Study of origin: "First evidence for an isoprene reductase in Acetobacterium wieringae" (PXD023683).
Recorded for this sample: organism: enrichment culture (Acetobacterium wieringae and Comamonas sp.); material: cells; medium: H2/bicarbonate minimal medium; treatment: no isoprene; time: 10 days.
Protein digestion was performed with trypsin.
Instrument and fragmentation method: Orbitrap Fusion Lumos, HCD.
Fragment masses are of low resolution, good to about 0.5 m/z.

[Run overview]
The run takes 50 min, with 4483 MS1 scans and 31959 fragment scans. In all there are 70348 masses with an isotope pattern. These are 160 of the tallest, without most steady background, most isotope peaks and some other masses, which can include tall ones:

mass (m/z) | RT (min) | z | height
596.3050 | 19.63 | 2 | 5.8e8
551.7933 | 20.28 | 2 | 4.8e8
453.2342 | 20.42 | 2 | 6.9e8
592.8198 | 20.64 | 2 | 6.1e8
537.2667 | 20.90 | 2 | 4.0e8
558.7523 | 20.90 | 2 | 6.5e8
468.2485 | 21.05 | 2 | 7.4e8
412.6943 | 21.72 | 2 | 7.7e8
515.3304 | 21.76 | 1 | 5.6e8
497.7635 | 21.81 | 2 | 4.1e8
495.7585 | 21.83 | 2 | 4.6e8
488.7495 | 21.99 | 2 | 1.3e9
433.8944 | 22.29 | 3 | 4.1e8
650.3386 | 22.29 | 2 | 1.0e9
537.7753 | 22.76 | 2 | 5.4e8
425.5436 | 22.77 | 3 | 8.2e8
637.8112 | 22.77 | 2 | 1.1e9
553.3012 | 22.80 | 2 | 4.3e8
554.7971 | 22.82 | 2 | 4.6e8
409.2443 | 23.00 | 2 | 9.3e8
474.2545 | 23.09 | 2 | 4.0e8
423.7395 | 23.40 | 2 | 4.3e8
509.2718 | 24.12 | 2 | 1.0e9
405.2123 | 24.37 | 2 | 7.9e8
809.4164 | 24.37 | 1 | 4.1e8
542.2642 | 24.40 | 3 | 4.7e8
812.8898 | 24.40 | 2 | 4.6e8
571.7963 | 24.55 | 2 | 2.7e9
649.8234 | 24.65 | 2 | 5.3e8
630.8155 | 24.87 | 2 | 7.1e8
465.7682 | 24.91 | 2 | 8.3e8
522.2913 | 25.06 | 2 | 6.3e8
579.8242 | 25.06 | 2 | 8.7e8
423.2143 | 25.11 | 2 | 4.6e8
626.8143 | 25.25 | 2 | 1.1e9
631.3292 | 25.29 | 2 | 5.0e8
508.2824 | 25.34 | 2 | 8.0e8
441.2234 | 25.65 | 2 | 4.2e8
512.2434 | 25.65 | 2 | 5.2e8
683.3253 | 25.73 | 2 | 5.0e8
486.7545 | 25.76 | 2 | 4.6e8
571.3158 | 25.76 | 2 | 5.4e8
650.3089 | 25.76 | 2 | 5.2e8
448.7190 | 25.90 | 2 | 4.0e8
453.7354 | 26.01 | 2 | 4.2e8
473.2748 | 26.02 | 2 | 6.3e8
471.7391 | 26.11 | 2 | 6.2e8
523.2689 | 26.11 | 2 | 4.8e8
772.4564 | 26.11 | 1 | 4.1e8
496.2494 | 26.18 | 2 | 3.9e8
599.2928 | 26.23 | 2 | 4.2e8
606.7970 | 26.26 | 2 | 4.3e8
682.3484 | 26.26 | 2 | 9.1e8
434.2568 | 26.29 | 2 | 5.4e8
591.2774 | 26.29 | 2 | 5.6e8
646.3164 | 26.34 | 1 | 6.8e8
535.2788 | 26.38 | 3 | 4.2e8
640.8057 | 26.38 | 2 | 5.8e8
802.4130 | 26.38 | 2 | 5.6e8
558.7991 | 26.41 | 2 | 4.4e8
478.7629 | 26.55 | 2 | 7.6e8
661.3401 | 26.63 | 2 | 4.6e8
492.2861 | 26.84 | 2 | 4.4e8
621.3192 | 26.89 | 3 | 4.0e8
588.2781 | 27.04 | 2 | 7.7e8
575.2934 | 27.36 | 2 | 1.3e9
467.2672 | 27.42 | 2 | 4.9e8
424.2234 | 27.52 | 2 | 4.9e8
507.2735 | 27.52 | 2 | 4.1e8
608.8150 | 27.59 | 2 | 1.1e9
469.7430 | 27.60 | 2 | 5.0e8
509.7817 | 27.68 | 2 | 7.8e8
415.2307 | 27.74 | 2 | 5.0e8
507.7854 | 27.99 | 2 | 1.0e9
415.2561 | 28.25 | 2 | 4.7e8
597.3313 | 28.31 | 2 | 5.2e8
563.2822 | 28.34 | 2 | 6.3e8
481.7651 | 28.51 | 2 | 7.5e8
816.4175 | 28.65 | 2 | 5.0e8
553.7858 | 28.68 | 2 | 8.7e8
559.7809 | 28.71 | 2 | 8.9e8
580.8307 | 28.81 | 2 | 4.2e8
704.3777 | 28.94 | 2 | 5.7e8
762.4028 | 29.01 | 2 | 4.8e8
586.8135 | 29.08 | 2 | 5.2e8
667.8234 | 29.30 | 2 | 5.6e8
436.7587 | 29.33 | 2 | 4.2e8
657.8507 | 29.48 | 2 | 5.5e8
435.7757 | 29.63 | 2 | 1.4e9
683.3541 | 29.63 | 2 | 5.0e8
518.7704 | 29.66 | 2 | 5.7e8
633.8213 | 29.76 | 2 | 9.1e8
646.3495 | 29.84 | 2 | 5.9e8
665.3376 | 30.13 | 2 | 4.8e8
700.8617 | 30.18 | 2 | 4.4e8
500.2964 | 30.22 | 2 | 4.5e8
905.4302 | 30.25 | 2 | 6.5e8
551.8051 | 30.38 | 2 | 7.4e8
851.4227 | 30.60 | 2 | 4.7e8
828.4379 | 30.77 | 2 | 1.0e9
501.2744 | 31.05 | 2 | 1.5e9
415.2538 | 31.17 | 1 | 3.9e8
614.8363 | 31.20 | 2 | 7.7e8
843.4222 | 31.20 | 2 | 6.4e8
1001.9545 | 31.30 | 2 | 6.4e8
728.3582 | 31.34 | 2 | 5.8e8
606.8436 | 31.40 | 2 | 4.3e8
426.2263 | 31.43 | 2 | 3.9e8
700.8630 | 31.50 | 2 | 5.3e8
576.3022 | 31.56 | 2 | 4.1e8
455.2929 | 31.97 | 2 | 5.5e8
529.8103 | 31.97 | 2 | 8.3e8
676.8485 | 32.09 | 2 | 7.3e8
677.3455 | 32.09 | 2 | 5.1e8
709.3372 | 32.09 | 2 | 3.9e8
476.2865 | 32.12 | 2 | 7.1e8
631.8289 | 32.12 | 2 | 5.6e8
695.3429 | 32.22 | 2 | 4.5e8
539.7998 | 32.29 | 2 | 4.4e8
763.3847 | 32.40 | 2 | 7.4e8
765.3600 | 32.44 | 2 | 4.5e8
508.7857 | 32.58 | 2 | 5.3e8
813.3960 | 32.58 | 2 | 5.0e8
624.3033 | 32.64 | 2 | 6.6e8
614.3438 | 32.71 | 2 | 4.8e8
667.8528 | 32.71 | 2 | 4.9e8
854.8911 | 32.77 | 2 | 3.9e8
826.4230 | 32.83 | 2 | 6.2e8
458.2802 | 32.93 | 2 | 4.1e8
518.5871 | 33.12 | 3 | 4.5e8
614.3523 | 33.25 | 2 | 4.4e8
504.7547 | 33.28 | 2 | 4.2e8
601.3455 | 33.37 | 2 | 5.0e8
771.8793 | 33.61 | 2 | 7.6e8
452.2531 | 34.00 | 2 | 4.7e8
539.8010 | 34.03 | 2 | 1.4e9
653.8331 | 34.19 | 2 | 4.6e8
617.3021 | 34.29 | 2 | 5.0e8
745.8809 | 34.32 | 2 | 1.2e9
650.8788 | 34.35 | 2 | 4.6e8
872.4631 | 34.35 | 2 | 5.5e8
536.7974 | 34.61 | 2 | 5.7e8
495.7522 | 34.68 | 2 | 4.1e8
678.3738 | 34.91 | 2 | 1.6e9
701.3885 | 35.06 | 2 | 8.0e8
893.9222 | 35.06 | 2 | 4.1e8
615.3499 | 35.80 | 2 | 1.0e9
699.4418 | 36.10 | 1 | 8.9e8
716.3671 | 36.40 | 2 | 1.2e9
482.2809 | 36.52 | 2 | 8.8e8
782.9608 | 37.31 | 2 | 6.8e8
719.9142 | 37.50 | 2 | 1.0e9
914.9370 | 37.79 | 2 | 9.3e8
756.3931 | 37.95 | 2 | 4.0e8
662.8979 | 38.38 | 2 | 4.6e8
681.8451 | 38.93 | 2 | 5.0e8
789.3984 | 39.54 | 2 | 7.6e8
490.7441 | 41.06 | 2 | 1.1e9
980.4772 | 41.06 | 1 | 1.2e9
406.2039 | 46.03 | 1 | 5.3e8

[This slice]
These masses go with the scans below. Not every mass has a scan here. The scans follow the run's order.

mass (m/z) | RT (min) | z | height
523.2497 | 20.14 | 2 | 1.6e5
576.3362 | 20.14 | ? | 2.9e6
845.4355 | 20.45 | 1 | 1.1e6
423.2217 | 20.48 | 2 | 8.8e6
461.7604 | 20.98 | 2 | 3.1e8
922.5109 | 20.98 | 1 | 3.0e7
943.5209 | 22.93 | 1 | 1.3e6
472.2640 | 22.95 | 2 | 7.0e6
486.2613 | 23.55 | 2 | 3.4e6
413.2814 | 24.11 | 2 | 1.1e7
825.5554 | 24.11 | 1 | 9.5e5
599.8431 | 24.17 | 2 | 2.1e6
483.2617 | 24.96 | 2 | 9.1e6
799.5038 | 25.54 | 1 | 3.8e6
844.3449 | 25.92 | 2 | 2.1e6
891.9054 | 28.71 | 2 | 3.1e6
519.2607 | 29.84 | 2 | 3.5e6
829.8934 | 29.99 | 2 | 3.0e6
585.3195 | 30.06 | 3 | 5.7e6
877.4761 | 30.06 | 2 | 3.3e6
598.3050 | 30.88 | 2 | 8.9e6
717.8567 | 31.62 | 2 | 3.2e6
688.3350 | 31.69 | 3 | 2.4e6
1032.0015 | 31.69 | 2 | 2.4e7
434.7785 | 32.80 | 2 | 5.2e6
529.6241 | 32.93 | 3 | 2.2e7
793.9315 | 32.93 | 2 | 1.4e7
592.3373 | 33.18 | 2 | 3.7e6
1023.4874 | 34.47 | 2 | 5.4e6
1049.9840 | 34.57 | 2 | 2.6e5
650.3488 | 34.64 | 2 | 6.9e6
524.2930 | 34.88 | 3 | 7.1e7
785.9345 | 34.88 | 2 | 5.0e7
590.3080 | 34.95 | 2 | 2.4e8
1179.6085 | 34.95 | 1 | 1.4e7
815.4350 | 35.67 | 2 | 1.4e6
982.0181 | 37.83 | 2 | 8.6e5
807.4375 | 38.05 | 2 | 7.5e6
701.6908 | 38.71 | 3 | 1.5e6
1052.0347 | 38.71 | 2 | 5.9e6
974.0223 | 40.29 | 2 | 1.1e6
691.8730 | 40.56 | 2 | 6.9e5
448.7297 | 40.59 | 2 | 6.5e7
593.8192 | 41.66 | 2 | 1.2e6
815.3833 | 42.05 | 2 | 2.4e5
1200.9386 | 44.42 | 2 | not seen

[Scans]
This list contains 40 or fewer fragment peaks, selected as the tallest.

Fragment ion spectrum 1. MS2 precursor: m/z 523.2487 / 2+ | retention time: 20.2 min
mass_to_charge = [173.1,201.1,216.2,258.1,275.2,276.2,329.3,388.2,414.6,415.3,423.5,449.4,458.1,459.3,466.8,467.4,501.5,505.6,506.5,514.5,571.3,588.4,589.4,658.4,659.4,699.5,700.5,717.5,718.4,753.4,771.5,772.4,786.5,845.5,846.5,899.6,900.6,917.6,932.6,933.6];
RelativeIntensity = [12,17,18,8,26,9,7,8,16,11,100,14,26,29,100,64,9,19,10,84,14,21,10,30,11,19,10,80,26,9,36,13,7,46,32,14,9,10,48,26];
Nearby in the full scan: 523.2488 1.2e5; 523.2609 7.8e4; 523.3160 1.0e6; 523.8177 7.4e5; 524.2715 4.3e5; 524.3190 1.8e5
Interpreted peaks: none
Call: unassigned

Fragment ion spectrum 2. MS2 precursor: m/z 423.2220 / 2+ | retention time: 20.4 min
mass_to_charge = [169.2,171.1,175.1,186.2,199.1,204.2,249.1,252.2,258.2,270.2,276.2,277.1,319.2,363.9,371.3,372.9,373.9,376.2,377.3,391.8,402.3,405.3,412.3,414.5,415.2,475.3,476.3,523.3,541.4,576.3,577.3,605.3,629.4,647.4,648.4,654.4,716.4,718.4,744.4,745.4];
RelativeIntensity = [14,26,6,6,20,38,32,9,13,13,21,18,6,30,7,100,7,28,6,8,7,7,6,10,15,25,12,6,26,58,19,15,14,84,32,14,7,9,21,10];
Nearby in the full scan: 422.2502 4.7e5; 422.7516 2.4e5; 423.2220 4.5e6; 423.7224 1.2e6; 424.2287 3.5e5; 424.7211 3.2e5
Interpreted peaks: 171.1 -> a_2, 186.2 -> y_2-H2O, 199.1 -> b_2, 204.2 -> y_2, 252.2 -> b_3-H2O, 270.2 -> b_3, 319.2 -> y_3, 363.9 -> y_8-H2O^2+, 371.3 -> b_4, 372.9 -> y_8^2+, 376.2 -> y_4, 377.3 -> y_4 isotope, 414.5 -> p-H2O^2+, 475.3 -> y_5, 576.3 -> y_6, 577.3 -> y_6 isotope, 629.4 -> y_7-H2O, 647.4 -> y_7, 648.4 -> y_7 isotope, 744.4 -> y_8, 745.4 -> y_8 isotope
Call: TPATVGDGK
Probability correct: 0.99

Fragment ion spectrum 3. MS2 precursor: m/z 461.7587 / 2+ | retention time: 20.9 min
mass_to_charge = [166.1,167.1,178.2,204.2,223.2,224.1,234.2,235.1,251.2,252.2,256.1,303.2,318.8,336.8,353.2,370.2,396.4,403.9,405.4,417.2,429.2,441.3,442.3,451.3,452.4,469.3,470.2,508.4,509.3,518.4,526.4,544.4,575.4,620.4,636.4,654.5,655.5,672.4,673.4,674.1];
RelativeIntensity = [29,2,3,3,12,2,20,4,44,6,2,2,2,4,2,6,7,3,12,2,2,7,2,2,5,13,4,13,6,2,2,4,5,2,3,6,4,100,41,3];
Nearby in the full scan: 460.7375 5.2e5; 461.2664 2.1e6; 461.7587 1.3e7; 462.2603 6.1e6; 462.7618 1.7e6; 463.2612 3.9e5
Interpreted peaks: 204.2 -> y_2, 223.2 -> a_2, 234.2 -> b_2-NH3, 251.2 -> b_2, 303.2 -> y_3, 336.8 -> y_7^2+, 405.4 -> b_4 or y_8^2+, 417.2 -> y_4, 575.4 -> y_6, 620.4 -> b_6, 654.5 -> y_7-H2O, 672.4 -> y_7, 673.4 -> y_7 isotope
Call: IHPGTNVGK
Probability correct: 0.99

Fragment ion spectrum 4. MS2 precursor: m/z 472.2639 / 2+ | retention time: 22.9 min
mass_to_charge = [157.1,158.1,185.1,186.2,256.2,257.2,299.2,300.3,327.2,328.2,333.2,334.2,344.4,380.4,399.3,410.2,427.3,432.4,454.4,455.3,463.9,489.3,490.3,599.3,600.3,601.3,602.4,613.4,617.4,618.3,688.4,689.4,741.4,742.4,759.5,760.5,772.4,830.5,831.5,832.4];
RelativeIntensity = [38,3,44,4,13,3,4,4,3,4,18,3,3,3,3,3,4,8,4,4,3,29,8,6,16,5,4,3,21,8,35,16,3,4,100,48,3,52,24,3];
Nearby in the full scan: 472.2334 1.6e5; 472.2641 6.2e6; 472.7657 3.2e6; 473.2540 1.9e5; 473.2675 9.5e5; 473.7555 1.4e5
Interpreted peaks: 157.1 -> a_2, 185.1 -> b_2, 256.2 -> b_3, 299.2 -> a_4, 327.2 -> b_4, 333.2 -> y_3, 380.4 -> y_8^2+, 427.3 -> a_5, 432.4 -> y_4, 455.3 -> b_5, 489.3 -> y_5, 490.3 -> y_5 isotope, 599.3 -> y_6-H2O, 600.3 -> y_6-NH3, 601.3 -> y_6-NH3 isotope, 617.4 -> y_6, 618.3 -> y_6 isotope, 688.4 -> y_7, 689.4 -> y_7 isotope, 741.4 -> y_8-H2O, 742.4 -> y_8-NH3, 759.5 -> y_8, 760.5 -> y_8 isotope, 830.5 -> y_9, 831.5 -> y_9 isotope
Call: LAAAQGVGEK
Probability correct: 0.99

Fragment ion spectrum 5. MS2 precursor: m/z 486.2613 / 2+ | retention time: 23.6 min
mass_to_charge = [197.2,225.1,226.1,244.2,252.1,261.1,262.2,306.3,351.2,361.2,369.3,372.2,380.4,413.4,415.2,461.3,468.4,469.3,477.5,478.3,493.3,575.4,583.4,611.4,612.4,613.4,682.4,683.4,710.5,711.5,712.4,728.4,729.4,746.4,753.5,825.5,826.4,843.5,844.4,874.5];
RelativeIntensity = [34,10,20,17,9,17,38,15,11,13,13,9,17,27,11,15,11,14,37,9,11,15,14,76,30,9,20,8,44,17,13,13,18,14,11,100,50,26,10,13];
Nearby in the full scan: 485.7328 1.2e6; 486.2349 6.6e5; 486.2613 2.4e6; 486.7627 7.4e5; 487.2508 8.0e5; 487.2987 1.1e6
Interpreted peaks: 244.2 -> y_2-H2O, 262.2 -> y_2, 351.2 -> b_3-H2O, 361.2 -> y_3, 369.3 -> b_3, 380.4 -> y_6^2+, 413.4 -> b_7^2+, 477.5 -> p-H2O^2+, 583.4 -> a_5, 611.4 -> b_5, 612.4 -> b_5 isotope, 682.4 -> a_6, 710.5 -> b_6, 711.5 -> b_6 isotope, 825.5 -> b_7, 826.4 -> b_7 isotope, 874.5 -> y_7
Call: PDRLEVDK
Probability correct: 0.99

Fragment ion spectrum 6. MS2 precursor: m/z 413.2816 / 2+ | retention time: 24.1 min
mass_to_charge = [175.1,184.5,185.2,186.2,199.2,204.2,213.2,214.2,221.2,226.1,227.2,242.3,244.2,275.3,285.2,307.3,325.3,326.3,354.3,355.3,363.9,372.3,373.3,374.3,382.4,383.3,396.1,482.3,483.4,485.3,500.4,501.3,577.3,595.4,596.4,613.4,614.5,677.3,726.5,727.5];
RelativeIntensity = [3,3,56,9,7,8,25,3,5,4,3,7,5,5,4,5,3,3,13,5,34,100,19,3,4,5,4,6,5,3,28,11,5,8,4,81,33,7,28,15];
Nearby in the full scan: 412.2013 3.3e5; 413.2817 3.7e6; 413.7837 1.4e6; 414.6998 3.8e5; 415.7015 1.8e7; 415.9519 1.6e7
Interpreted peaks: 185.2 -> a_2, 204.2 -> y_2, 213.2 -> b_2, 275.3 -> y_3, 307.3 -> y_6^2+, 326.3 -> b_3, 354.3 -> y_4-H2O, 363.9 -> y_7^2+, 372.3 -> y_4, 373.3 -> y_4 isotope, 482.3 -> y_5-H2O, 500.4 -> y_5, 501.3 -> y_5 isotope, 613.4 -> y_6, 614.5 -> y_6 isotope, 726.5 -> y_7, 727.5 -> y_7 isotope
Call: VLLKPAGK
Probability correct: 0.99

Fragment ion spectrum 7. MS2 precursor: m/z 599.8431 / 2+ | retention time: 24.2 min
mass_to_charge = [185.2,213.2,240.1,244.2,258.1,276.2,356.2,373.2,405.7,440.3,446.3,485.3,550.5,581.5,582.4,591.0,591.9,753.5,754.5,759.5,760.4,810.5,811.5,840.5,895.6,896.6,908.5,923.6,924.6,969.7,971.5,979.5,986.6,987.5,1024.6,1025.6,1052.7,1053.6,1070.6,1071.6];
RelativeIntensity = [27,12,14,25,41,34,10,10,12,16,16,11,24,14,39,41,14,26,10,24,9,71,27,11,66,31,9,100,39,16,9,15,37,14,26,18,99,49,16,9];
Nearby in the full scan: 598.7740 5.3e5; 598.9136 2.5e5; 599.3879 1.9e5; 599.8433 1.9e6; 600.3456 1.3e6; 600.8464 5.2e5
Interpreted peaks: 185.2 -> a_2, 213.2 -> b_2, 276.2 -> y_2, 405.7 -> b_8^2+, 440.3 -> b_4, 446.3 -> y_4, 550.5 -> y_10^2+, 591.0 -> p-H2O^2+, 753.5 -> b_7, 754.5 -> b_7 isotope, 759.5 -> y_7, 760.4 -> y_7 isotope, 810.5 -> b_8, 811.5 -> b_8 isotope, 923.6 -> b_9, 924.6 -> b_9 isotope, 986.6 -> y_9, 987.5 -> y_9 isotope, 1024.6 -> a_10, 1052.7 -> b_10, 1053.6 -> b_10 isotope
Call: VIARPSEGIEK
Probability correct: 0.99

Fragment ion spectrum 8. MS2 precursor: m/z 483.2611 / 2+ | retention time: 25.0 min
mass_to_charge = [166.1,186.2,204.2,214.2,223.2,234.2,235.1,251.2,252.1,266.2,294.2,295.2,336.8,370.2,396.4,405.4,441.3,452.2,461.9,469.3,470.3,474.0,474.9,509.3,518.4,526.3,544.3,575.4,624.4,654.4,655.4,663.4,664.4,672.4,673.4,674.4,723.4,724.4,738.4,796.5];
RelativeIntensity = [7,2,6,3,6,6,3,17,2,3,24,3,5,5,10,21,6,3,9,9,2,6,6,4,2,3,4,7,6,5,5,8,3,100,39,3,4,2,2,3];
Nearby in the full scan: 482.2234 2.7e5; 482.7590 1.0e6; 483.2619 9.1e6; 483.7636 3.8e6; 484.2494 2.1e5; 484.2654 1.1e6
Relative to scan 3, the neutral mass is about 43.00 Da heavier. The peaks in common include scan 3's y_2, y_6, y_7 and y_7^2+. Moved by the same mass: that scan's b_2 to 294.2, b_6 to 663.4.
Interpreted peaks: 186.2 -> y_2-H2O, 204.2 -> y_2, 266.2 -> a_2, 294.2 -> b_2, 336.8 -> y_7^2+, 396.4 -> y_8-H2O^2+, 405.4 -> y_8^2+, 518.4 -> y_5, 575.4 -> y_6, 654.4 -> y_7-H2O, 663.4 -> b_6, 664.4 -> b_6 isotope, 672.4 -> y_7, 673.4 -> y_7 isotope
Call: (carb)-IHPGTNVGK
Probability correct: 0.85

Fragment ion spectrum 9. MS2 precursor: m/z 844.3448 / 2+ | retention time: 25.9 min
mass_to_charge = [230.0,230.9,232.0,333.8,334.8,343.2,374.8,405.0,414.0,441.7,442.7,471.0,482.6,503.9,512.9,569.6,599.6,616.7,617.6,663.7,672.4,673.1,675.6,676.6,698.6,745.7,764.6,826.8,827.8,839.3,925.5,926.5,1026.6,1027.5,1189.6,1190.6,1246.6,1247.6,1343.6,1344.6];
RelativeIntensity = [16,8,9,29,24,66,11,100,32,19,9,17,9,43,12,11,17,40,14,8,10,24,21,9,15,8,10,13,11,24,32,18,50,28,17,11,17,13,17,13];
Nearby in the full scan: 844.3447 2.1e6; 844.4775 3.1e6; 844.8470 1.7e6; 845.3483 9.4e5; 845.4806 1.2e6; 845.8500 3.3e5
Interpreted peaks: 672.4 -> y_12^2+, 675.6 -> y_6, 676.6 -> y_6 isotope, 925.5 -> y_8, 926.5 -> y_8 isotope, 1026.6 -> y_9, 1027.5 -> y_9 isotope, 1189.6 -> y_10, 1190.6 -> y_10 isotope, 1246.6 -> y_11, 1247.6 -> y_11 isotope, 1343.6 -> y_12, 1344.6 -> y_12 isotope
Call: DDNPGYTSYGEDAQR
Probability correct: 0.99

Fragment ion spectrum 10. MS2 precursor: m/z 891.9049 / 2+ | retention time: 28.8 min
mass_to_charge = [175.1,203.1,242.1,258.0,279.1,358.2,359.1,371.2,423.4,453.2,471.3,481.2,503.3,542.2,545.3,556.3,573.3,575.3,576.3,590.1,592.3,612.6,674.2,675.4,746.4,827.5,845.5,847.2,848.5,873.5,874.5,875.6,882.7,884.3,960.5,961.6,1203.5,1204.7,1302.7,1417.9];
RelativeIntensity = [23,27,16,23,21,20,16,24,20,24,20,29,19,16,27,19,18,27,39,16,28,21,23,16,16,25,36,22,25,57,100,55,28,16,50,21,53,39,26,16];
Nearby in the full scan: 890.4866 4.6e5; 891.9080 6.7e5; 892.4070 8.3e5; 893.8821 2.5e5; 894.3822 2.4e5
Interpreted peaks: none
Call: unknown

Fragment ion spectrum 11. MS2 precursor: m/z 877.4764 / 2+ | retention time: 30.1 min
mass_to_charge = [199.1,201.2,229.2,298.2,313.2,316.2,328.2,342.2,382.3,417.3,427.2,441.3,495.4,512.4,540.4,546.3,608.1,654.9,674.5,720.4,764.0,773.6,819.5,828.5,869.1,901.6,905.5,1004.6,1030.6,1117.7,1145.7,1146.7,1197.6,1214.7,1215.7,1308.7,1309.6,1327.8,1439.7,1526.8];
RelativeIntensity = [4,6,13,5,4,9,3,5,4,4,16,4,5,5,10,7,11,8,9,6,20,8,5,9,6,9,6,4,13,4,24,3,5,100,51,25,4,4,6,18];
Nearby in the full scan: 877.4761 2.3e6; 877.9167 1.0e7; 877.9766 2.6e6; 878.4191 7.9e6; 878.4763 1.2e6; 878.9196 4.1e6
Interpreted peaks: 199.1 -> b_2, 313.2 -> b_3, 427.2 -> b_4, 512.4 -> a_5, 540.4 -> b_5, 608.1 -> y_10^2+, 773.6 -> y_6-H2O, 905.5 -> y_7, 1004.6 -> y_8, 1117.7 -> y_9, 1197.6 -> y_10-NH3, 1214.7 -> y_10, 1215.7 -> y_10 isotope, 1327.8 -> y_11
Call: VVNNIPLVNEETKER
Probability correct: 0.99

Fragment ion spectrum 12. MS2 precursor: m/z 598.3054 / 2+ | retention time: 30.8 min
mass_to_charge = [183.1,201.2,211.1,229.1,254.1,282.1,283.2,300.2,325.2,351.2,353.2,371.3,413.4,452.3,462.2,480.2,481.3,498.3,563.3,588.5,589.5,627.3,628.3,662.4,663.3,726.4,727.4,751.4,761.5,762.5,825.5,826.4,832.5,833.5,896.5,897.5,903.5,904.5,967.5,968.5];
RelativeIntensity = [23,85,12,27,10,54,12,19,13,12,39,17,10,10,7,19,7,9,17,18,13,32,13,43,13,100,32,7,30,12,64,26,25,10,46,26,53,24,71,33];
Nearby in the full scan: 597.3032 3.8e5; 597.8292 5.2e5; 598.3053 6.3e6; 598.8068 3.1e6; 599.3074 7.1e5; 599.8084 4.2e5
Interpreted peaks: 201.2 -> a_2, 211.1 -> b_2-H2O, 229.1 -> b_2, 282.1 -> b_3-H2O, 300.2 -> b_3, 351.2 -> y_3, 353.2 -> b_4-H2O, 371.3 -> b_4, 413.4 -> y_7^2+, 452.3 -> b_5-H2O, 462.2 -> y_4-H2O, 480.2 -> y_4, 481.3 -> y_4 isotope, 627.3 -> y_5, 628.3 -> y_5 isotope, 726.4 -> y_6, 727.4 -> y_6 isotope, 825.5 -> y_7, 826.4 -> y_7 isotope, 896.5 -> y_8, 897.5 -> y_8 isotope, 967.5 -> y_9, 968.5 -> y_9 isotope
Call: EVAAVVM(ox)EGFK
Probability correct: 0.99

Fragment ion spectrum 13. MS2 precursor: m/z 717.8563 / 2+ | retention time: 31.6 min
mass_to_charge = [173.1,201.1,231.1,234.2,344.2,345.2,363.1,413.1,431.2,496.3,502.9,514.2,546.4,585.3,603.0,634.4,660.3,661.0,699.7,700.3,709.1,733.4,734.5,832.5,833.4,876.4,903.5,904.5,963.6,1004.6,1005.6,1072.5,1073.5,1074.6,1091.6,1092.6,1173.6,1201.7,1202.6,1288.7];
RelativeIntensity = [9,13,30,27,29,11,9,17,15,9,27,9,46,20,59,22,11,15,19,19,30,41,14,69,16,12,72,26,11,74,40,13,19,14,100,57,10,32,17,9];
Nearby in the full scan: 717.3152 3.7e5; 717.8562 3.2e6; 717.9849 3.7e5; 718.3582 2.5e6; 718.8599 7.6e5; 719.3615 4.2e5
Interpreted peaks: 231.1 -> b_2, 234.2 -> y_2, 344.2 -> b_3, 363.1 -> y_3, 413.1 -> b_4-H2O, 431.2 -> b_4, 502.9 -> y_9^2+, 514.2 -> b_5-H2O, 546.4 -> y_10^2+, 585.3 -> b_6-H2O, 603.0 -> y_11^2+, 634.4 -> y_5, 660.3 -> y_12^2+, 709.1 -> p-H2O^2+, 733.4 -> y_6, 734.5 -> y_6 isotope, 832.5 -> y_7, 833.4 -> y_7 isotope, 903.5 -> y_8, 904.5 -> y_8 isotope, 1004.6 -> y_9, 1005.6 -> y_9 isotope, 1072.5 -> b_10, 1073.5 -> y_10-H2O, 1074.6 -> y_10-H2O isotope, 1091.6 -> y_10, 1092.6 -> y_10 isotope, 1173.6 -> a_11, 1201.7 -> b_11, 1202.6 -> b_11 isotope, 1288.7 -> b_12
Call: DDLSTAVVRDESK
Probability correct: 0.99

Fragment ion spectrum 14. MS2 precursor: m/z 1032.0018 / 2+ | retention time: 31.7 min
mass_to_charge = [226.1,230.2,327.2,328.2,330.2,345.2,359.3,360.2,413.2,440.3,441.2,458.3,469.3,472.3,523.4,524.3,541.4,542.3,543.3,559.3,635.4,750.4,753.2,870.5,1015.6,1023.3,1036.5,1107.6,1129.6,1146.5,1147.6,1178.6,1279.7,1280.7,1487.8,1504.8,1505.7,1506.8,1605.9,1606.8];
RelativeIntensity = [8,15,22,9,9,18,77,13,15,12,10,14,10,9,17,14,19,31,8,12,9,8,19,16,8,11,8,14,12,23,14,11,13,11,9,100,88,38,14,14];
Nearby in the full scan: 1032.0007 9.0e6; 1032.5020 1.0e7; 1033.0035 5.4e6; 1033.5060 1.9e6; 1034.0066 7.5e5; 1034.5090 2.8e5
Interpreted peaks: 230.2 -> b_2, 327.2 -> b_3-H2O, 345.2 -> b_3, 359.3 -> y_3, 360.2 -> y_3 isotope, 440.3 -> b_4-H2O, 458.3 -> b_4, 472.3 -> y_4, 541.4 -> b_5-H2O, 542.3 -> b_5-NH3, 543.3 -> b_5-NH3 isotope, 559.3 -> b_5, 635.4 -> y_5, 750.4 -> y_6, 753.2 -> y_14^2+, 1023.3 -> p-H2O^2+, 1036.5 -> y_9, 1107.6 -> y_10, 1178.6 -> y_11, 1279.7 -> y_12, 1280.7 -> y_12 isotope, 1487.8 -> y_14-NH3, 1504.8 -> y_14, 1505.7 -> y_14 isotope, 1605.9 -> y_15, 1606.8 -> y_15 isotope
Call: QTDLTPQTAANTADYIPDK
Probability correct: 0.99

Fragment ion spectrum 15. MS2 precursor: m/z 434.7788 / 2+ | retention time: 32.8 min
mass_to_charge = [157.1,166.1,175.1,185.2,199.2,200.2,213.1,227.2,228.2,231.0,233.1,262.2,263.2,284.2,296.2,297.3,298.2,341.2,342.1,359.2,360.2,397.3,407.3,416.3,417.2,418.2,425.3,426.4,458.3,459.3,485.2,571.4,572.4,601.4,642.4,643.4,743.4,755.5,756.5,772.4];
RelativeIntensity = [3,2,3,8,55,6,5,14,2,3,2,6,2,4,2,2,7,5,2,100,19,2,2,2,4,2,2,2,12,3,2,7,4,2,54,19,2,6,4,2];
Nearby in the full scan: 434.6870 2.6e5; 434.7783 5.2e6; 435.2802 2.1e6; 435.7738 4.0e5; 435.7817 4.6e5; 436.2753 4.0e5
Interpreted peaks: 199.2 -> a_2, 227.2 -> b_2, 262.2 -> y_2, 298.2 -> b_3, 341.2 -> y_3-H2O, 359.2 -> y_3, 360.2 -> y_3 isotope, 458.3 -> y_4, 459.3 -> y_4 isotope, 571.4 -> y_5, 642.4 -> y_6, 643.4 -> y_6 isotope, 755.5 -> y_7
Call: LIALVPDK
Probability correct: 0.98

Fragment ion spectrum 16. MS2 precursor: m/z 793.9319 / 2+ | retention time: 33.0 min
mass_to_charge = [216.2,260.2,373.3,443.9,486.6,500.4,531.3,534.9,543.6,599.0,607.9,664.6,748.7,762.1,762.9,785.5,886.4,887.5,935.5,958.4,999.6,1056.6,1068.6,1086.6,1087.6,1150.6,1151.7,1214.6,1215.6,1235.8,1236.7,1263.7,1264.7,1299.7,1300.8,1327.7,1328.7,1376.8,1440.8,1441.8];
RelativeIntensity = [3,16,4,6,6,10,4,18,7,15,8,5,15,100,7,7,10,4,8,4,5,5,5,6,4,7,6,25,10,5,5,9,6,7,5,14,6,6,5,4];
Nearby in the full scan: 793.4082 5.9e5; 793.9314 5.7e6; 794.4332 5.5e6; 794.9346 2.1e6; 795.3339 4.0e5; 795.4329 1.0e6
Interpreted peaks: 260.2 -> y_2, 373.3 -> y_3, 443.9 -> b_7^2+, 500.4 -> b_8^2+, 531.3 -> b_4, 534.9 -> b_9-H2O^2+, 599.0 -> b_10-H2O^2+, 607.9 -> b_10^2+, 886.4 -> b_7, 887.5 -> b_7 isotope, 999.6 -> b_8, 1056.6 -> y_9, 1068.6 -> b_9-H2O, 1086.6 -> b_9, 1087.6 -> b_9 isotope, 1214.6 -> b_10, 1215.6 -> b_10 isotope, 1299.7 -> a_11, 1327.7 -> b_11, 1328.7 -> b_11 isotope, 1440.8 -> b_12, 1441.8 -> b_12 isotope
Call: M(ox)NLRPEEISQIIK
Probability correct: 0.99

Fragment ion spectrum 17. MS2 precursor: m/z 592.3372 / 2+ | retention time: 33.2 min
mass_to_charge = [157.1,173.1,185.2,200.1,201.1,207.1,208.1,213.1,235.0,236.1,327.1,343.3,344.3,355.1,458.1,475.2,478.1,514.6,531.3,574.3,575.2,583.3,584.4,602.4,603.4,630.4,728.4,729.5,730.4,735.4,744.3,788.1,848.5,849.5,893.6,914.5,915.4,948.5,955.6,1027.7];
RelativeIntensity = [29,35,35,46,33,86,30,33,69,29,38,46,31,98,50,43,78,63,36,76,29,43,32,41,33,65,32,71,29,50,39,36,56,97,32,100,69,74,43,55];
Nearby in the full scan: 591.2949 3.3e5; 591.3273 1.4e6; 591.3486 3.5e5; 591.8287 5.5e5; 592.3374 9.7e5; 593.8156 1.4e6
Interpreted peaks: none
Call: unknown

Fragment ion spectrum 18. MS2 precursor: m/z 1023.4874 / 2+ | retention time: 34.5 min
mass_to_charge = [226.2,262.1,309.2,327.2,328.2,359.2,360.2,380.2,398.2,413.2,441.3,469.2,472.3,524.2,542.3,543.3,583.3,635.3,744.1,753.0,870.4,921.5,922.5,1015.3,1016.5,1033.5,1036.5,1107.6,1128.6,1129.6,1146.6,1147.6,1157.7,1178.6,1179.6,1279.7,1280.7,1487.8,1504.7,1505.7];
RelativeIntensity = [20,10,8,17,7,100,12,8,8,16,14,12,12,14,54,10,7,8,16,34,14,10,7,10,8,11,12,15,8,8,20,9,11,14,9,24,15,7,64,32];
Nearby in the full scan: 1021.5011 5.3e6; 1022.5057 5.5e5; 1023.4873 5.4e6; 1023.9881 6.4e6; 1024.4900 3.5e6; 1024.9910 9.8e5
Compared with scan 14, this peptide measures about 17.03 Da lighter. Shared peaks include scan 14's y_4, y_5, y_9, y_10, y_11, y_12, y_14 and y_14^2+. Moved by the same mass: scan 14's b_3 to 328.2, b_4 to 441.3, b_5 to 542.3.
Interpreted peaks: 262.1 -> y_2, 328.2 -> b_3, 359.2 -> y_3, 360.2 -> y_3 isotope, 413.2 -> a_4, 441.3 -> b_4, 472.3 -> y_4, 524.2 -> b_5-H2O, 542.3 -> b_5, 543.3 -> b_5 isotope, 635.3 -> y_5, 744.1 -> y_14-H2O^2+, 753.0 -> y_14^2+, 921.5 -> b_9-H2O, 1015.3 -> p-NH3^2+, 1036.5 -> y_9, 1107.6 -> y_10, 1178.6 -> y_11, 1179.6 -> y_11 isotope, 1279.7 -> y_12, 1280.7 -> y_12 isotope, 1487.8 -> y_14-NH3, 1504.7 -> y_14, 1505.7 -> y_14 isotope
Call: (pyro)-QTDLTPQTAANTADYIPDK
Probability correct: 0.99

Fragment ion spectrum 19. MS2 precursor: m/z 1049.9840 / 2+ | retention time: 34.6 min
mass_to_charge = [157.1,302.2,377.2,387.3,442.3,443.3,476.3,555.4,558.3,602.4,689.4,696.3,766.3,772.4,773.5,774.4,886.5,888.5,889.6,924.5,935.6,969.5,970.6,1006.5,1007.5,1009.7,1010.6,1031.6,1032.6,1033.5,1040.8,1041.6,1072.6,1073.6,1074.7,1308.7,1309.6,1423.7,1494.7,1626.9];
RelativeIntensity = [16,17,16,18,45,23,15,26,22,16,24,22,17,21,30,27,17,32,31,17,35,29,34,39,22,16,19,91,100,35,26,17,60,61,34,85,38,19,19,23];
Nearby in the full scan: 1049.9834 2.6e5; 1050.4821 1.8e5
Interpreted peaks: 157.1 -> y_1-H2O, 377.2 -> a_4, 387.3 -> b_4-H2O, 476.3 -> b_5 or y_4, 696.3 -> y_6, 773.5 -> b_8-H2O, 888.5 -> b_9, 924.5 -> y_8, 1006.5 -> y_19^2+, 1040.8 -> p-H2O^2+, 1308.7 -> y_12, 1309.6 -> y_12 isotope, 1423.7 -> y_13, 1494.7 -> y_14
Call: SIGFAEADPTADVEGYDVSR
Probability correct: 0.90

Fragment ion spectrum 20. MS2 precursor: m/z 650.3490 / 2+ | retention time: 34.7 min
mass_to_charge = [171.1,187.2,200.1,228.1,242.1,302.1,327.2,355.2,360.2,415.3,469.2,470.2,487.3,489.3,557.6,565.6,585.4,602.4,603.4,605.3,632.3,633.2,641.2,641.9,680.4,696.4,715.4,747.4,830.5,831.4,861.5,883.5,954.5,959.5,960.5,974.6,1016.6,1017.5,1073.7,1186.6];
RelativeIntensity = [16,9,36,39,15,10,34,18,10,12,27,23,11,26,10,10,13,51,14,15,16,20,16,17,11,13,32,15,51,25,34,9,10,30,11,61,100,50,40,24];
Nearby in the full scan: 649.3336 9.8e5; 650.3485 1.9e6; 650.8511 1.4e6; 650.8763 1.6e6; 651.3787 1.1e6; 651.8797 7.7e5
Interpreted peaks: 171.1 -> b_2, 228.1 -> y_2-H2O, 360.2 -> y_3, 489.3 -> y_4, 565.6 -> y_10^2+, 602.4 -> y_5, 603.4 -> y_5 isotope, 641.2 -> p-H2O^2+, 680.4 -> b_7-H2O, 715.4 -> y_6, 830.5 -> y_7, 831.4 -> y_7 isotope, 959.5 -> y_8, 960.5 -> y_8 isotope, 1016.6 -> y_9, 1017.5 -> y_9 isotope, 1186.6 -> y_11
Call: LGLGEDIIENAR
Probability correct: 0.99

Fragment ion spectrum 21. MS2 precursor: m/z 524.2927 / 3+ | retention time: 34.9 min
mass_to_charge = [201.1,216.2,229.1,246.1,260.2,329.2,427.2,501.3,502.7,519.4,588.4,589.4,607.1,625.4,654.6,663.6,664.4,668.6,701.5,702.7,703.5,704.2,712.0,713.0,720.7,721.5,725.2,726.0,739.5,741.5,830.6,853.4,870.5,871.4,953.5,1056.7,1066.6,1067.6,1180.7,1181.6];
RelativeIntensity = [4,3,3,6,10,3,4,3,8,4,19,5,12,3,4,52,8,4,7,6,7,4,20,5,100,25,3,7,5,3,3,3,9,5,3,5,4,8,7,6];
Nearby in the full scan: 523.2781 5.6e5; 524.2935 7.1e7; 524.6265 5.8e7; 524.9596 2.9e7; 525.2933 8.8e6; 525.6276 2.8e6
Compared with scan 16, the neutral mass is about 15.99 Da lighter. The peaks in common include that scan's y_2 and y_9. Moved by the same mass: scan 16's b_7 to 870.5.
Interpreted peaks: 229.1 -> b_2-NH3, 246.1 -> b_2, 260.2 -> y_2, 501.3 -> y_4, 588.4 -> y_5, 589.4 -> y_5 isotope, 607.1 -> y_10^2+, 663.6 -> y_11^2+, 701.5 -> y_6, 720.7 -> y_12^2+, 741.5 -> b_6, 830.6 -> y_7, 853.4 -> b_7-NH3, 870.5 -> b_7, 871.4 -> b_7 isotope, 1056.7 -> y_9, 1180.7 -> b_10-H2O
Call: MNLRPEEISQIIK
Probability correct: 0.99

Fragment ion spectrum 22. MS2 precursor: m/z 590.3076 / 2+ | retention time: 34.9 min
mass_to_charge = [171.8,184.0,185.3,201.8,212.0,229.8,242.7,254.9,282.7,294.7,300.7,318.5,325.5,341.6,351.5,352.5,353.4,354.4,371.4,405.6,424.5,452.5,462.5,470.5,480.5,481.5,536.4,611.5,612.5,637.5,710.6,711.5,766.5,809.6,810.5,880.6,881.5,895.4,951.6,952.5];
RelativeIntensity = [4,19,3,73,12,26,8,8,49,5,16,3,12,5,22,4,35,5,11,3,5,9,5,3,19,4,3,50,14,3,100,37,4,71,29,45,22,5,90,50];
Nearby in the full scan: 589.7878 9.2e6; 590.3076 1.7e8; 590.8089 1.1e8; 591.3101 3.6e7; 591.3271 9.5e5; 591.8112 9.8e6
Against scan 12, this peptide measures about 16.00 Da lighter. Recurring here: that scan's b_4, y_3 and y_4. Shifted by that mass, divided by the ion's charge: that scan's y_5 to 611.5, y_6 to 710.6, y_7 to 809.6, y_7^2+ to 405.6, y_8 to 880.6.
Interpreted peaks: 351.5 -> y_3, 352.5 -> y_3 isotope, 353.4 -> b_4-H2O, 354.4 -> b_4-H2O isotope, 371.4 -> b_4, 405.6 -> y_7^2+, 452.5 -> b_5-H2O, 462.5 -> y_4-H2O, 470.5 -> b_5, 480.5 -> y_4, 481.5 -> y_4 isotope, 611.5 -> y_5, 612.5 -> y_5 isotope, 710.6 -> y_6, 711.5 -> y_6 isotope, 809.6 -> y_7, 810.5 -> y_7 isotope, 880.6 -> y_8, 881.5 -> y_8 isotope, 951.6 -> y_9, 952.5 -> y_9 isotope
Call: EVAAVVMEGFK
Probability correct: 0.99

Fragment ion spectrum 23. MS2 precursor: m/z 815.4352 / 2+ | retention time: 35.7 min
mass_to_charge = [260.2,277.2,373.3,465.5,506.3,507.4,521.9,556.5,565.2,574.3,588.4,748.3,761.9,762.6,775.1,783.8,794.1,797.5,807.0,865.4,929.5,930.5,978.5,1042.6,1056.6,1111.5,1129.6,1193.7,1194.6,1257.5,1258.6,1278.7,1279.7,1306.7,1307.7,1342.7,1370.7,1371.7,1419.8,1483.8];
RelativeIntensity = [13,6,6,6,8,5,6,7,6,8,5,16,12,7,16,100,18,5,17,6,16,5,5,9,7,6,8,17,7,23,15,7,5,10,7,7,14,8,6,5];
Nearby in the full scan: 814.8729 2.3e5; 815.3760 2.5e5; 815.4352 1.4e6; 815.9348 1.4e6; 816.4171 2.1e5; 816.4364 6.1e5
Compared with scan 16, this peptide measures about 43.01 Da heavier. Recurring here: scan 16's y_2, y_3 and y_9. Shifted by that mass, divided by the ion's charge: scan 16's b_4 to 574.3, b_7 to 929.5, b_8 to 1042.6, b_8^2+ to 521.9, b_9 to 1129.6.
Interpreted peaks: 260.2 -> y_2, 277.2 -> a_2, 373.3 -> y_3, 521.9 -> b_8^2+, 574.3 -> b_4, 588.4 -> y_5, 929.5 -> b_7, 930.5 -> b_7 isotope, 1042.6 -> b_8, 1056.6 -> y_9, 1111.5 -> b_9-H2O, 1129.6 -> b_9, 1257.5 -> b_10, 1258.6 -> b_10 isotope, 1342.7 -> a_11, 1370.7 -> b_11, 1371.7 -> b_11 isotope, 1483.8 -> b_12
Call: (carb)-M(ox)NLRPEEISQIIK
Probability correct: 0.70

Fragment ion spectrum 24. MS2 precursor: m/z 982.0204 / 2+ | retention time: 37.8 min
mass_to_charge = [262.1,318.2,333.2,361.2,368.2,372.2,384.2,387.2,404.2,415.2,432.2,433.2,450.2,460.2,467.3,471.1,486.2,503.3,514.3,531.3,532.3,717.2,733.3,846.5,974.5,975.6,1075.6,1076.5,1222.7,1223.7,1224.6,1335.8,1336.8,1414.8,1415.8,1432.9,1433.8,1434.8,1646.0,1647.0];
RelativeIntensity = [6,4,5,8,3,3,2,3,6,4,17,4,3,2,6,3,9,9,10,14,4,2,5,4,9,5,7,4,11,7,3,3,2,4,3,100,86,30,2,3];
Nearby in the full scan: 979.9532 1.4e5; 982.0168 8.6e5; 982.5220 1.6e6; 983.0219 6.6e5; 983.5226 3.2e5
Interpreted peaks: 318.2 -> b_3, 404.2 -> a_4, 415.2 -> b_4-NH3, 432.2 -> b_4, 433.2 -> b_4 isotope, 503.3 -> a_5, 514.3 -> b_5-NH3, 531.3 -> b_5, 532.3 -> b_5 isotope, 717.2 -> y_14^2+, 733.3 -> y_7, 846.5 -> y_8, 974.5 -> y_10, 975.6 -> y_10 isotope, 1075.6 -> y_11, 1076.5 -> y_11 isotope, 1222.7 -> y_12, 1223.7 -> y_12 isotope, 1335.8 -> y_13, 1336.8 -> y_13 isotope, 1414.8 -> y_14-H2O, 1432.9 -> y_14, 1433.8 -> y_14 isotope, 1646.0 -> y_16, 1647.0 -> y_16 isotope
Call: VAM(ox)NVPIFTGALGSTEIAR
Probability correct: 0.99

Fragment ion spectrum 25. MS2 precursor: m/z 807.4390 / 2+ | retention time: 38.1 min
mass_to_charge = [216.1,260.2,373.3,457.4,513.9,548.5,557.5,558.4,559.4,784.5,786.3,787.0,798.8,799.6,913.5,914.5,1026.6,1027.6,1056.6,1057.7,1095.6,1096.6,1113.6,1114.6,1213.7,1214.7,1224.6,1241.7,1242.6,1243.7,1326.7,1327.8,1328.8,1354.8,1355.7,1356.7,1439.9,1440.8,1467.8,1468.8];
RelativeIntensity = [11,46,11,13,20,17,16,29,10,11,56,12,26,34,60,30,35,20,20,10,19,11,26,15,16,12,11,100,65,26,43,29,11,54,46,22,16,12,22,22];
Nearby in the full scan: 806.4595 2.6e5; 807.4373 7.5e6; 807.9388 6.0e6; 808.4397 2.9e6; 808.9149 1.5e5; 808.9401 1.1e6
Against scan 21, the neutral mass is about 43.01 Da heavier. The peaks in common include scan 21's y_2 and y_9. Moved by the same mass: scan 21's b_6 to 784.5, b_7 to 913.5.
Interpreted peaks: 260.2 -> y_2, 373.3 -> y_3, 457.4 -> b_7^2+, 513.9 -> b_8^2+, 557.5 -> b_9^2+, 558.4 -> b_4, 559.4 -> b_4 isotope, 784.5 -> b_6, 913.5 -> b_7, 914.5 -> b_7 isotope, 1026.6 -> b_8, 1027.6 -> b_8 isotope, 1056.6 -> y_9, 1057.7 -> y_9 isotope, 1095.6 -> b_9-H2O, 1113.6 -> b_9, 1114.6 -> b_9 isotope, 1213.7 -> a_10, 1224.6 -> b_10-NH3, 1241.7 -> b_10, 1242.6 -> b_10 isotope, 1326.7 -> a_11, 1354.8 -> b_11, 1355.7 -> b_11 isotope, 1439.9 -> y_12, 1440.8 -> y_12 isotope, 1467.8 -> b_12, 1468.8 -> b_12 isotope
Call: (carb)-MNLRPEEISQIIK
Probability correct: 0.75

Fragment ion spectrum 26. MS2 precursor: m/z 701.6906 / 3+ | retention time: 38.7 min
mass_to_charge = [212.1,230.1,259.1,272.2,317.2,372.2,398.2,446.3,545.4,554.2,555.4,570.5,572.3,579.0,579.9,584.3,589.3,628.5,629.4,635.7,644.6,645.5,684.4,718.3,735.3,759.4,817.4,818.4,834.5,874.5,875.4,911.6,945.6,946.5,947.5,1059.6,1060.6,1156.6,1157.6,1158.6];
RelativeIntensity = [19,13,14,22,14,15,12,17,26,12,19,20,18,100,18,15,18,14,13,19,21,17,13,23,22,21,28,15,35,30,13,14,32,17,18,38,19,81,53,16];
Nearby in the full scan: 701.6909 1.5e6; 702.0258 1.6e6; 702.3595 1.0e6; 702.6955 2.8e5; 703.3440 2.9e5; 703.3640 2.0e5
Interpreted peaks: 259.1 -> b_3, 317.2 -> y_3, 372.2 -> b_4, 446.3 -> y_4, 545.4 -> y_5, 554.2 -> b_6-H2O, 555.4 -> b_6-NH3, 572.3 -> b_6, 579.0 -> y_11^2+, 635.7 -> y_12^2+, 644.6 -> y_6, 718.3 -> b_7-NH3, 735.3 -> b_7, 759.4 -> y_7, 817.4 -> b_8-NH3, 818.4 -> b_8-NH3 isotope, 834.5 -> b_8, 874.5 -> y_8, 875.4 -> y_8 isotope, 945.6 -> y_9, 946.5 -> y_9 isotope, 947.5 -> b_9, 1059.6 -> y_10, 1060.6 -> y_10 isotope, 1156.6 -> y_11, 1157.6 -> y_11 isotope
Call: SGNLEAYVLPNADDVVEAVK
Probability correct: 0.99

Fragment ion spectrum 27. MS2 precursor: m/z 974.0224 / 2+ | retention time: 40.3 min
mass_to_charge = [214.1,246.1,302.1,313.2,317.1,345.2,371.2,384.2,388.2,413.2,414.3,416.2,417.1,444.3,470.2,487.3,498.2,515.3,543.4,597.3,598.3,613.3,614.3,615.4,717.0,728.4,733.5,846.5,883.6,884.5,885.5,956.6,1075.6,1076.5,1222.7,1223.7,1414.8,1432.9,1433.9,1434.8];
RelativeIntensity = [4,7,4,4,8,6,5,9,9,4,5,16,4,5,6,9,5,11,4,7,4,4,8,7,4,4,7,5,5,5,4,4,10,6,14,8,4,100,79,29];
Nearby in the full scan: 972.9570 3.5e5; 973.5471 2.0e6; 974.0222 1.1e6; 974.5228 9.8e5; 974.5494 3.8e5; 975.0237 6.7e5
Relative to scan 24, the neutral mass is about 16.00 Da lighter. Shared peaks include scan 24's y_7, y_8, y_11, y_12, y_14 and y_14^2+. Moved by the same mass: that scan's b_3 to 302.1, b_4 to 416.2, b_5 to 515.3.
Interpreted peaks: 246.1 -> y_2, 302.1 -> b_3, 388.2 -> a_4, 416.2 -> b_4, 417.1 -> b_4 isotope, 470.2 -> y_4-H2O, 487.3 -> a_5, 498.2 -> b_5-NH3, 515.3 -> b_5, 717.0 -> y_14^2+, 733.5 -> y_7, 846.5 -> y_8, 1075.6 -> y_11, 1076.5 -> y_11 isotope, 1222.7 -> y_12, 1223.7 -> y_12 isotope, 1414.8 -> y_14-H2O, 1432.9 -> y_14, 1433.9 -> y_14 isotope
Call: VAMNVPIFTGALGSTEIAR
Probability correct: 0.99

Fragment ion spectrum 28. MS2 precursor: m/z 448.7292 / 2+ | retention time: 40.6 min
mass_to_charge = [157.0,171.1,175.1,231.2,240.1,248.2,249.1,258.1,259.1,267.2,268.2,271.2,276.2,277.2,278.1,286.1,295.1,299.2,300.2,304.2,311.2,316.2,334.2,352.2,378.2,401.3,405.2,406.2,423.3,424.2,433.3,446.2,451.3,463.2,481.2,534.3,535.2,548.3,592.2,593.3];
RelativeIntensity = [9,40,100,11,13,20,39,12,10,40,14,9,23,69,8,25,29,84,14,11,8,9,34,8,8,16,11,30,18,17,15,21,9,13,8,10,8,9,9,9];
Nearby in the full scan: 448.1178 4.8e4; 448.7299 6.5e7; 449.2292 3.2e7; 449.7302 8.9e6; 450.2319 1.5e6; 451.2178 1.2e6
Interpreted peaks: 171.1 -> b_2, 175.1 -> y_2, 271.2 -> a_3, 286.1 -> y_3-H2O, 299.2 -> b_3, 304.2 -> y_3, 446.2 -> b_4, 451.3 -> y_4
Call: GIQFFEGV
Probability correct: 0.95

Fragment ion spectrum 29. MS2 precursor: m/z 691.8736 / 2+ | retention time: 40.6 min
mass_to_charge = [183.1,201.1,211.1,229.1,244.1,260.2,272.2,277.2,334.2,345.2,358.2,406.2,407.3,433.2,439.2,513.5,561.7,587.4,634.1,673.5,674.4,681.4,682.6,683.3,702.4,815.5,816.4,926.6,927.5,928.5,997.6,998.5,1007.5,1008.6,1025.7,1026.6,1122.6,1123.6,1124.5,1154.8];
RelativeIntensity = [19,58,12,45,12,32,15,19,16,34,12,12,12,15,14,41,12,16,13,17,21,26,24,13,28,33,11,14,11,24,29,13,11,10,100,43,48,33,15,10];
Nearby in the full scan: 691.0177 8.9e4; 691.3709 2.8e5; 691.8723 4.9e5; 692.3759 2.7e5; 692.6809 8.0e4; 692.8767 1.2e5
Interpreted peaks: 201.1 -> a_2, 211.1 -> b_2-H2O, 229.1 -> b_2, 345.2 -> y_3, 358.2 -> b_3, 513.5 -> y_9^2+, 587.4 -> y_5, 681.4 -> b_6, 702.4 -> y_6, 815.5 -> y_7, 816.4 -> y_7 isotope, 928.5 -> y_8, 1007.5 -> y_9-H2O, 1025.7 -> y_9, 1026.6 -> y_9 isotope, 1154.8 -> y_10
Call: N(deam)LEPLLDLEPTK
Probability correct: 0.98

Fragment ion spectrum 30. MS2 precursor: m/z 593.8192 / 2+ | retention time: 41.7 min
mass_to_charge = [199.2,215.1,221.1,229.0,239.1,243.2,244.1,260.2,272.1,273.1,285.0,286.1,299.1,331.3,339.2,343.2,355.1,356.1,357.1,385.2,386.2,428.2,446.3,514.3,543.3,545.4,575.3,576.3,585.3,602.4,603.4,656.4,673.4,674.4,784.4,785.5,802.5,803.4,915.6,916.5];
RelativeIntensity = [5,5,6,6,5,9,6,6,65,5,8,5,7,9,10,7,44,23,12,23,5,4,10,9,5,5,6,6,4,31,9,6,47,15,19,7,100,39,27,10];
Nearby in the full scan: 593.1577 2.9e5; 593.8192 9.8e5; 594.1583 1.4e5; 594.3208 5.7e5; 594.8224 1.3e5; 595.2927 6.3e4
Interpreted peaks: 243.2 -> y_2-NH3, 260.2 -> y_2, 272.1 -> b_2, 331.3 -> y_3, 385.2 -> b_3, 386.2 -> b_3 isotope, 428.2 -> y_4-H2O, 446.3 -> y_4, 514.3 -> b_4, 545.4 -> y_5, 602.4 -> y_6, 603.4 -> y_6 isotope, 656.4 -> y_7-NH3, 673.4 -> y_7, 674.4 -> y_7 isotope, 784.4 -> y_8-H2O, 802.5 -> y_8, 803.4 -> y_8 isotope, 915.6 -> y_9, 916.5 -> y_9 isotope
Call: (carb)-DLIEAGVDALK
Probability correct: 0.80

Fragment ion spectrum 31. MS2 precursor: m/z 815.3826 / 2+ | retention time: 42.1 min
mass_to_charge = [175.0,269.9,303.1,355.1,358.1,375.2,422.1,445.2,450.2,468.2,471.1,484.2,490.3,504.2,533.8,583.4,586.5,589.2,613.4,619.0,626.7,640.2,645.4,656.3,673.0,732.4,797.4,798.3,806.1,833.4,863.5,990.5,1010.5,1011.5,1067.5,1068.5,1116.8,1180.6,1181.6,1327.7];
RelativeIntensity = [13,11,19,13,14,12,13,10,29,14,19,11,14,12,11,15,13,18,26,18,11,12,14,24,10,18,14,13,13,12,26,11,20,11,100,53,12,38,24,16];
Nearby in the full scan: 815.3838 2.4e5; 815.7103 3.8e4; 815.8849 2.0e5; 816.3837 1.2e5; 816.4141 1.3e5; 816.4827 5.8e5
Interpreted peaks: 175.0 -> y_1, 303.1 -> b_3, 358.1 -> y_3-NH3, 375.2 -> y_3, 422.1 -> a_4, 450.2 -> b_4, 504.2 -> y_4, 732.4 -> y_6, 863.5 -> y_7, 1010.5 -> y_8, 1067.5 -> y_9, 1068.5 -> y_9 isotope, 1180.6 -> y_10, 1181.6 -> y_10 isotope, 1327.7 -> y_11
Call: TSNFIGFMLDEAER
Probability correct: 0.99

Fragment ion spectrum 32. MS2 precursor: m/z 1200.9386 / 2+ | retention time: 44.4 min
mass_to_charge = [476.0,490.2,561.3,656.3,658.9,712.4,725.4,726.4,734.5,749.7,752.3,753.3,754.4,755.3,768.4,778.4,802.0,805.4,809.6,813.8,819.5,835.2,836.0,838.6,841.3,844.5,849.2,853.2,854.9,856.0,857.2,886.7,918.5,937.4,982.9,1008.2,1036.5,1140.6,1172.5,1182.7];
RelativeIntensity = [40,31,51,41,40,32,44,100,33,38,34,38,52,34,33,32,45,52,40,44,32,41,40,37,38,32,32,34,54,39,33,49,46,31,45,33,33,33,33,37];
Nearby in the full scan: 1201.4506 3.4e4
Interpreted peaks: none
Call: unassigned

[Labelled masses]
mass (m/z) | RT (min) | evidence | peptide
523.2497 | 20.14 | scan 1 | unknown
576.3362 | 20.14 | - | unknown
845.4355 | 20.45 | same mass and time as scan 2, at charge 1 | TPATVGDGK
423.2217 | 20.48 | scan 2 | TPATVGDGK
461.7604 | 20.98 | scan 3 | IHPGTNVGK
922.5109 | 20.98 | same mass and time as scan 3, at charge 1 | IHPGTNVGK
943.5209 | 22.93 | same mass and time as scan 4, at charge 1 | LAAAQGVGEK
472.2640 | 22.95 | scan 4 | LAAAQGVGEK
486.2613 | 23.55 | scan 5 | PDRLEVDK
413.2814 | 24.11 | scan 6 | VLLKPAGK
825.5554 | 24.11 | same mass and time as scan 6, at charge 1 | VLLKPAGK
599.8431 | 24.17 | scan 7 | VIARPSEGIEK
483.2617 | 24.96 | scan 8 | (carb)-IHPGTNVGK
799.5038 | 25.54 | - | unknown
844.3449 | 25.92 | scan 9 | DDNPGYTSYGEDAQR
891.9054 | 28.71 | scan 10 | unknown
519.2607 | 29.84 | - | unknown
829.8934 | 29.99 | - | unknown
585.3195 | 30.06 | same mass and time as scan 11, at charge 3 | VVNNIPLVNEETKER
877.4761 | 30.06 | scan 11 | VVNNIPLVNEETKER
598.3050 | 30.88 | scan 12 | EVAAVVM(ox)EGFK
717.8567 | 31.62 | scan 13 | DDLSTAVVRDESK
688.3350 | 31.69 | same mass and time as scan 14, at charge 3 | QTDLTPQTAANTADYIPDK
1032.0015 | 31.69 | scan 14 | QTDLTPQTAANTADYIPDK
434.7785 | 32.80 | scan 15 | LIALVPDK
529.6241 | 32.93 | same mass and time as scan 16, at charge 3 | M(ox)NLRPEEISQIIK
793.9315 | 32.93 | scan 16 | M(ox)NLRPEEISQIIK
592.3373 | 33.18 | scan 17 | unknown
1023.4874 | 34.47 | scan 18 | (pyro)-QTDLTPQTAANTADYIPDK
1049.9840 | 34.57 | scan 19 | SIGFAEADPTADVEGYDVSR
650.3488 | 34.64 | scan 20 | LGLGEDIIENAR
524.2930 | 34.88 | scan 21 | MNLRPEEISQIIK
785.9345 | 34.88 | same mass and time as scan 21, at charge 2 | MNLRPEEISQIIK
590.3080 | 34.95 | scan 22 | EVAAVVMEGFK
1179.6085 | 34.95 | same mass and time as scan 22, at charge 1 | EVAAVVMEGFK
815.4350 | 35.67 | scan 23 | (carb)-M(ox)NLRPEEISQIIK (uncertain)
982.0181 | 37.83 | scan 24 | VAM(ox)NVPIFTGALGSTEIAR
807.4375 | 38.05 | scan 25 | (carb)-MNLRPEEISQIIK (uncertain)
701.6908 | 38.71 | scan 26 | SGNLEAYVLPNADDVVEAVK
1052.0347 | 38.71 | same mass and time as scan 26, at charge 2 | SGNLEAYVLPNADDVVEAVK
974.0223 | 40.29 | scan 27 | VAMNVPIFTGALGSTEIAR
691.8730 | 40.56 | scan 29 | N(deam)LEPLLDLEPTK
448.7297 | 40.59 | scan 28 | GIQFFEGV
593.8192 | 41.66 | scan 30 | (carb)-DLIEAGVDALK (uncertain)
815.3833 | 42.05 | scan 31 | TSNFIGFMLDEAER
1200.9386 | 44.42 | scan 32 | unknown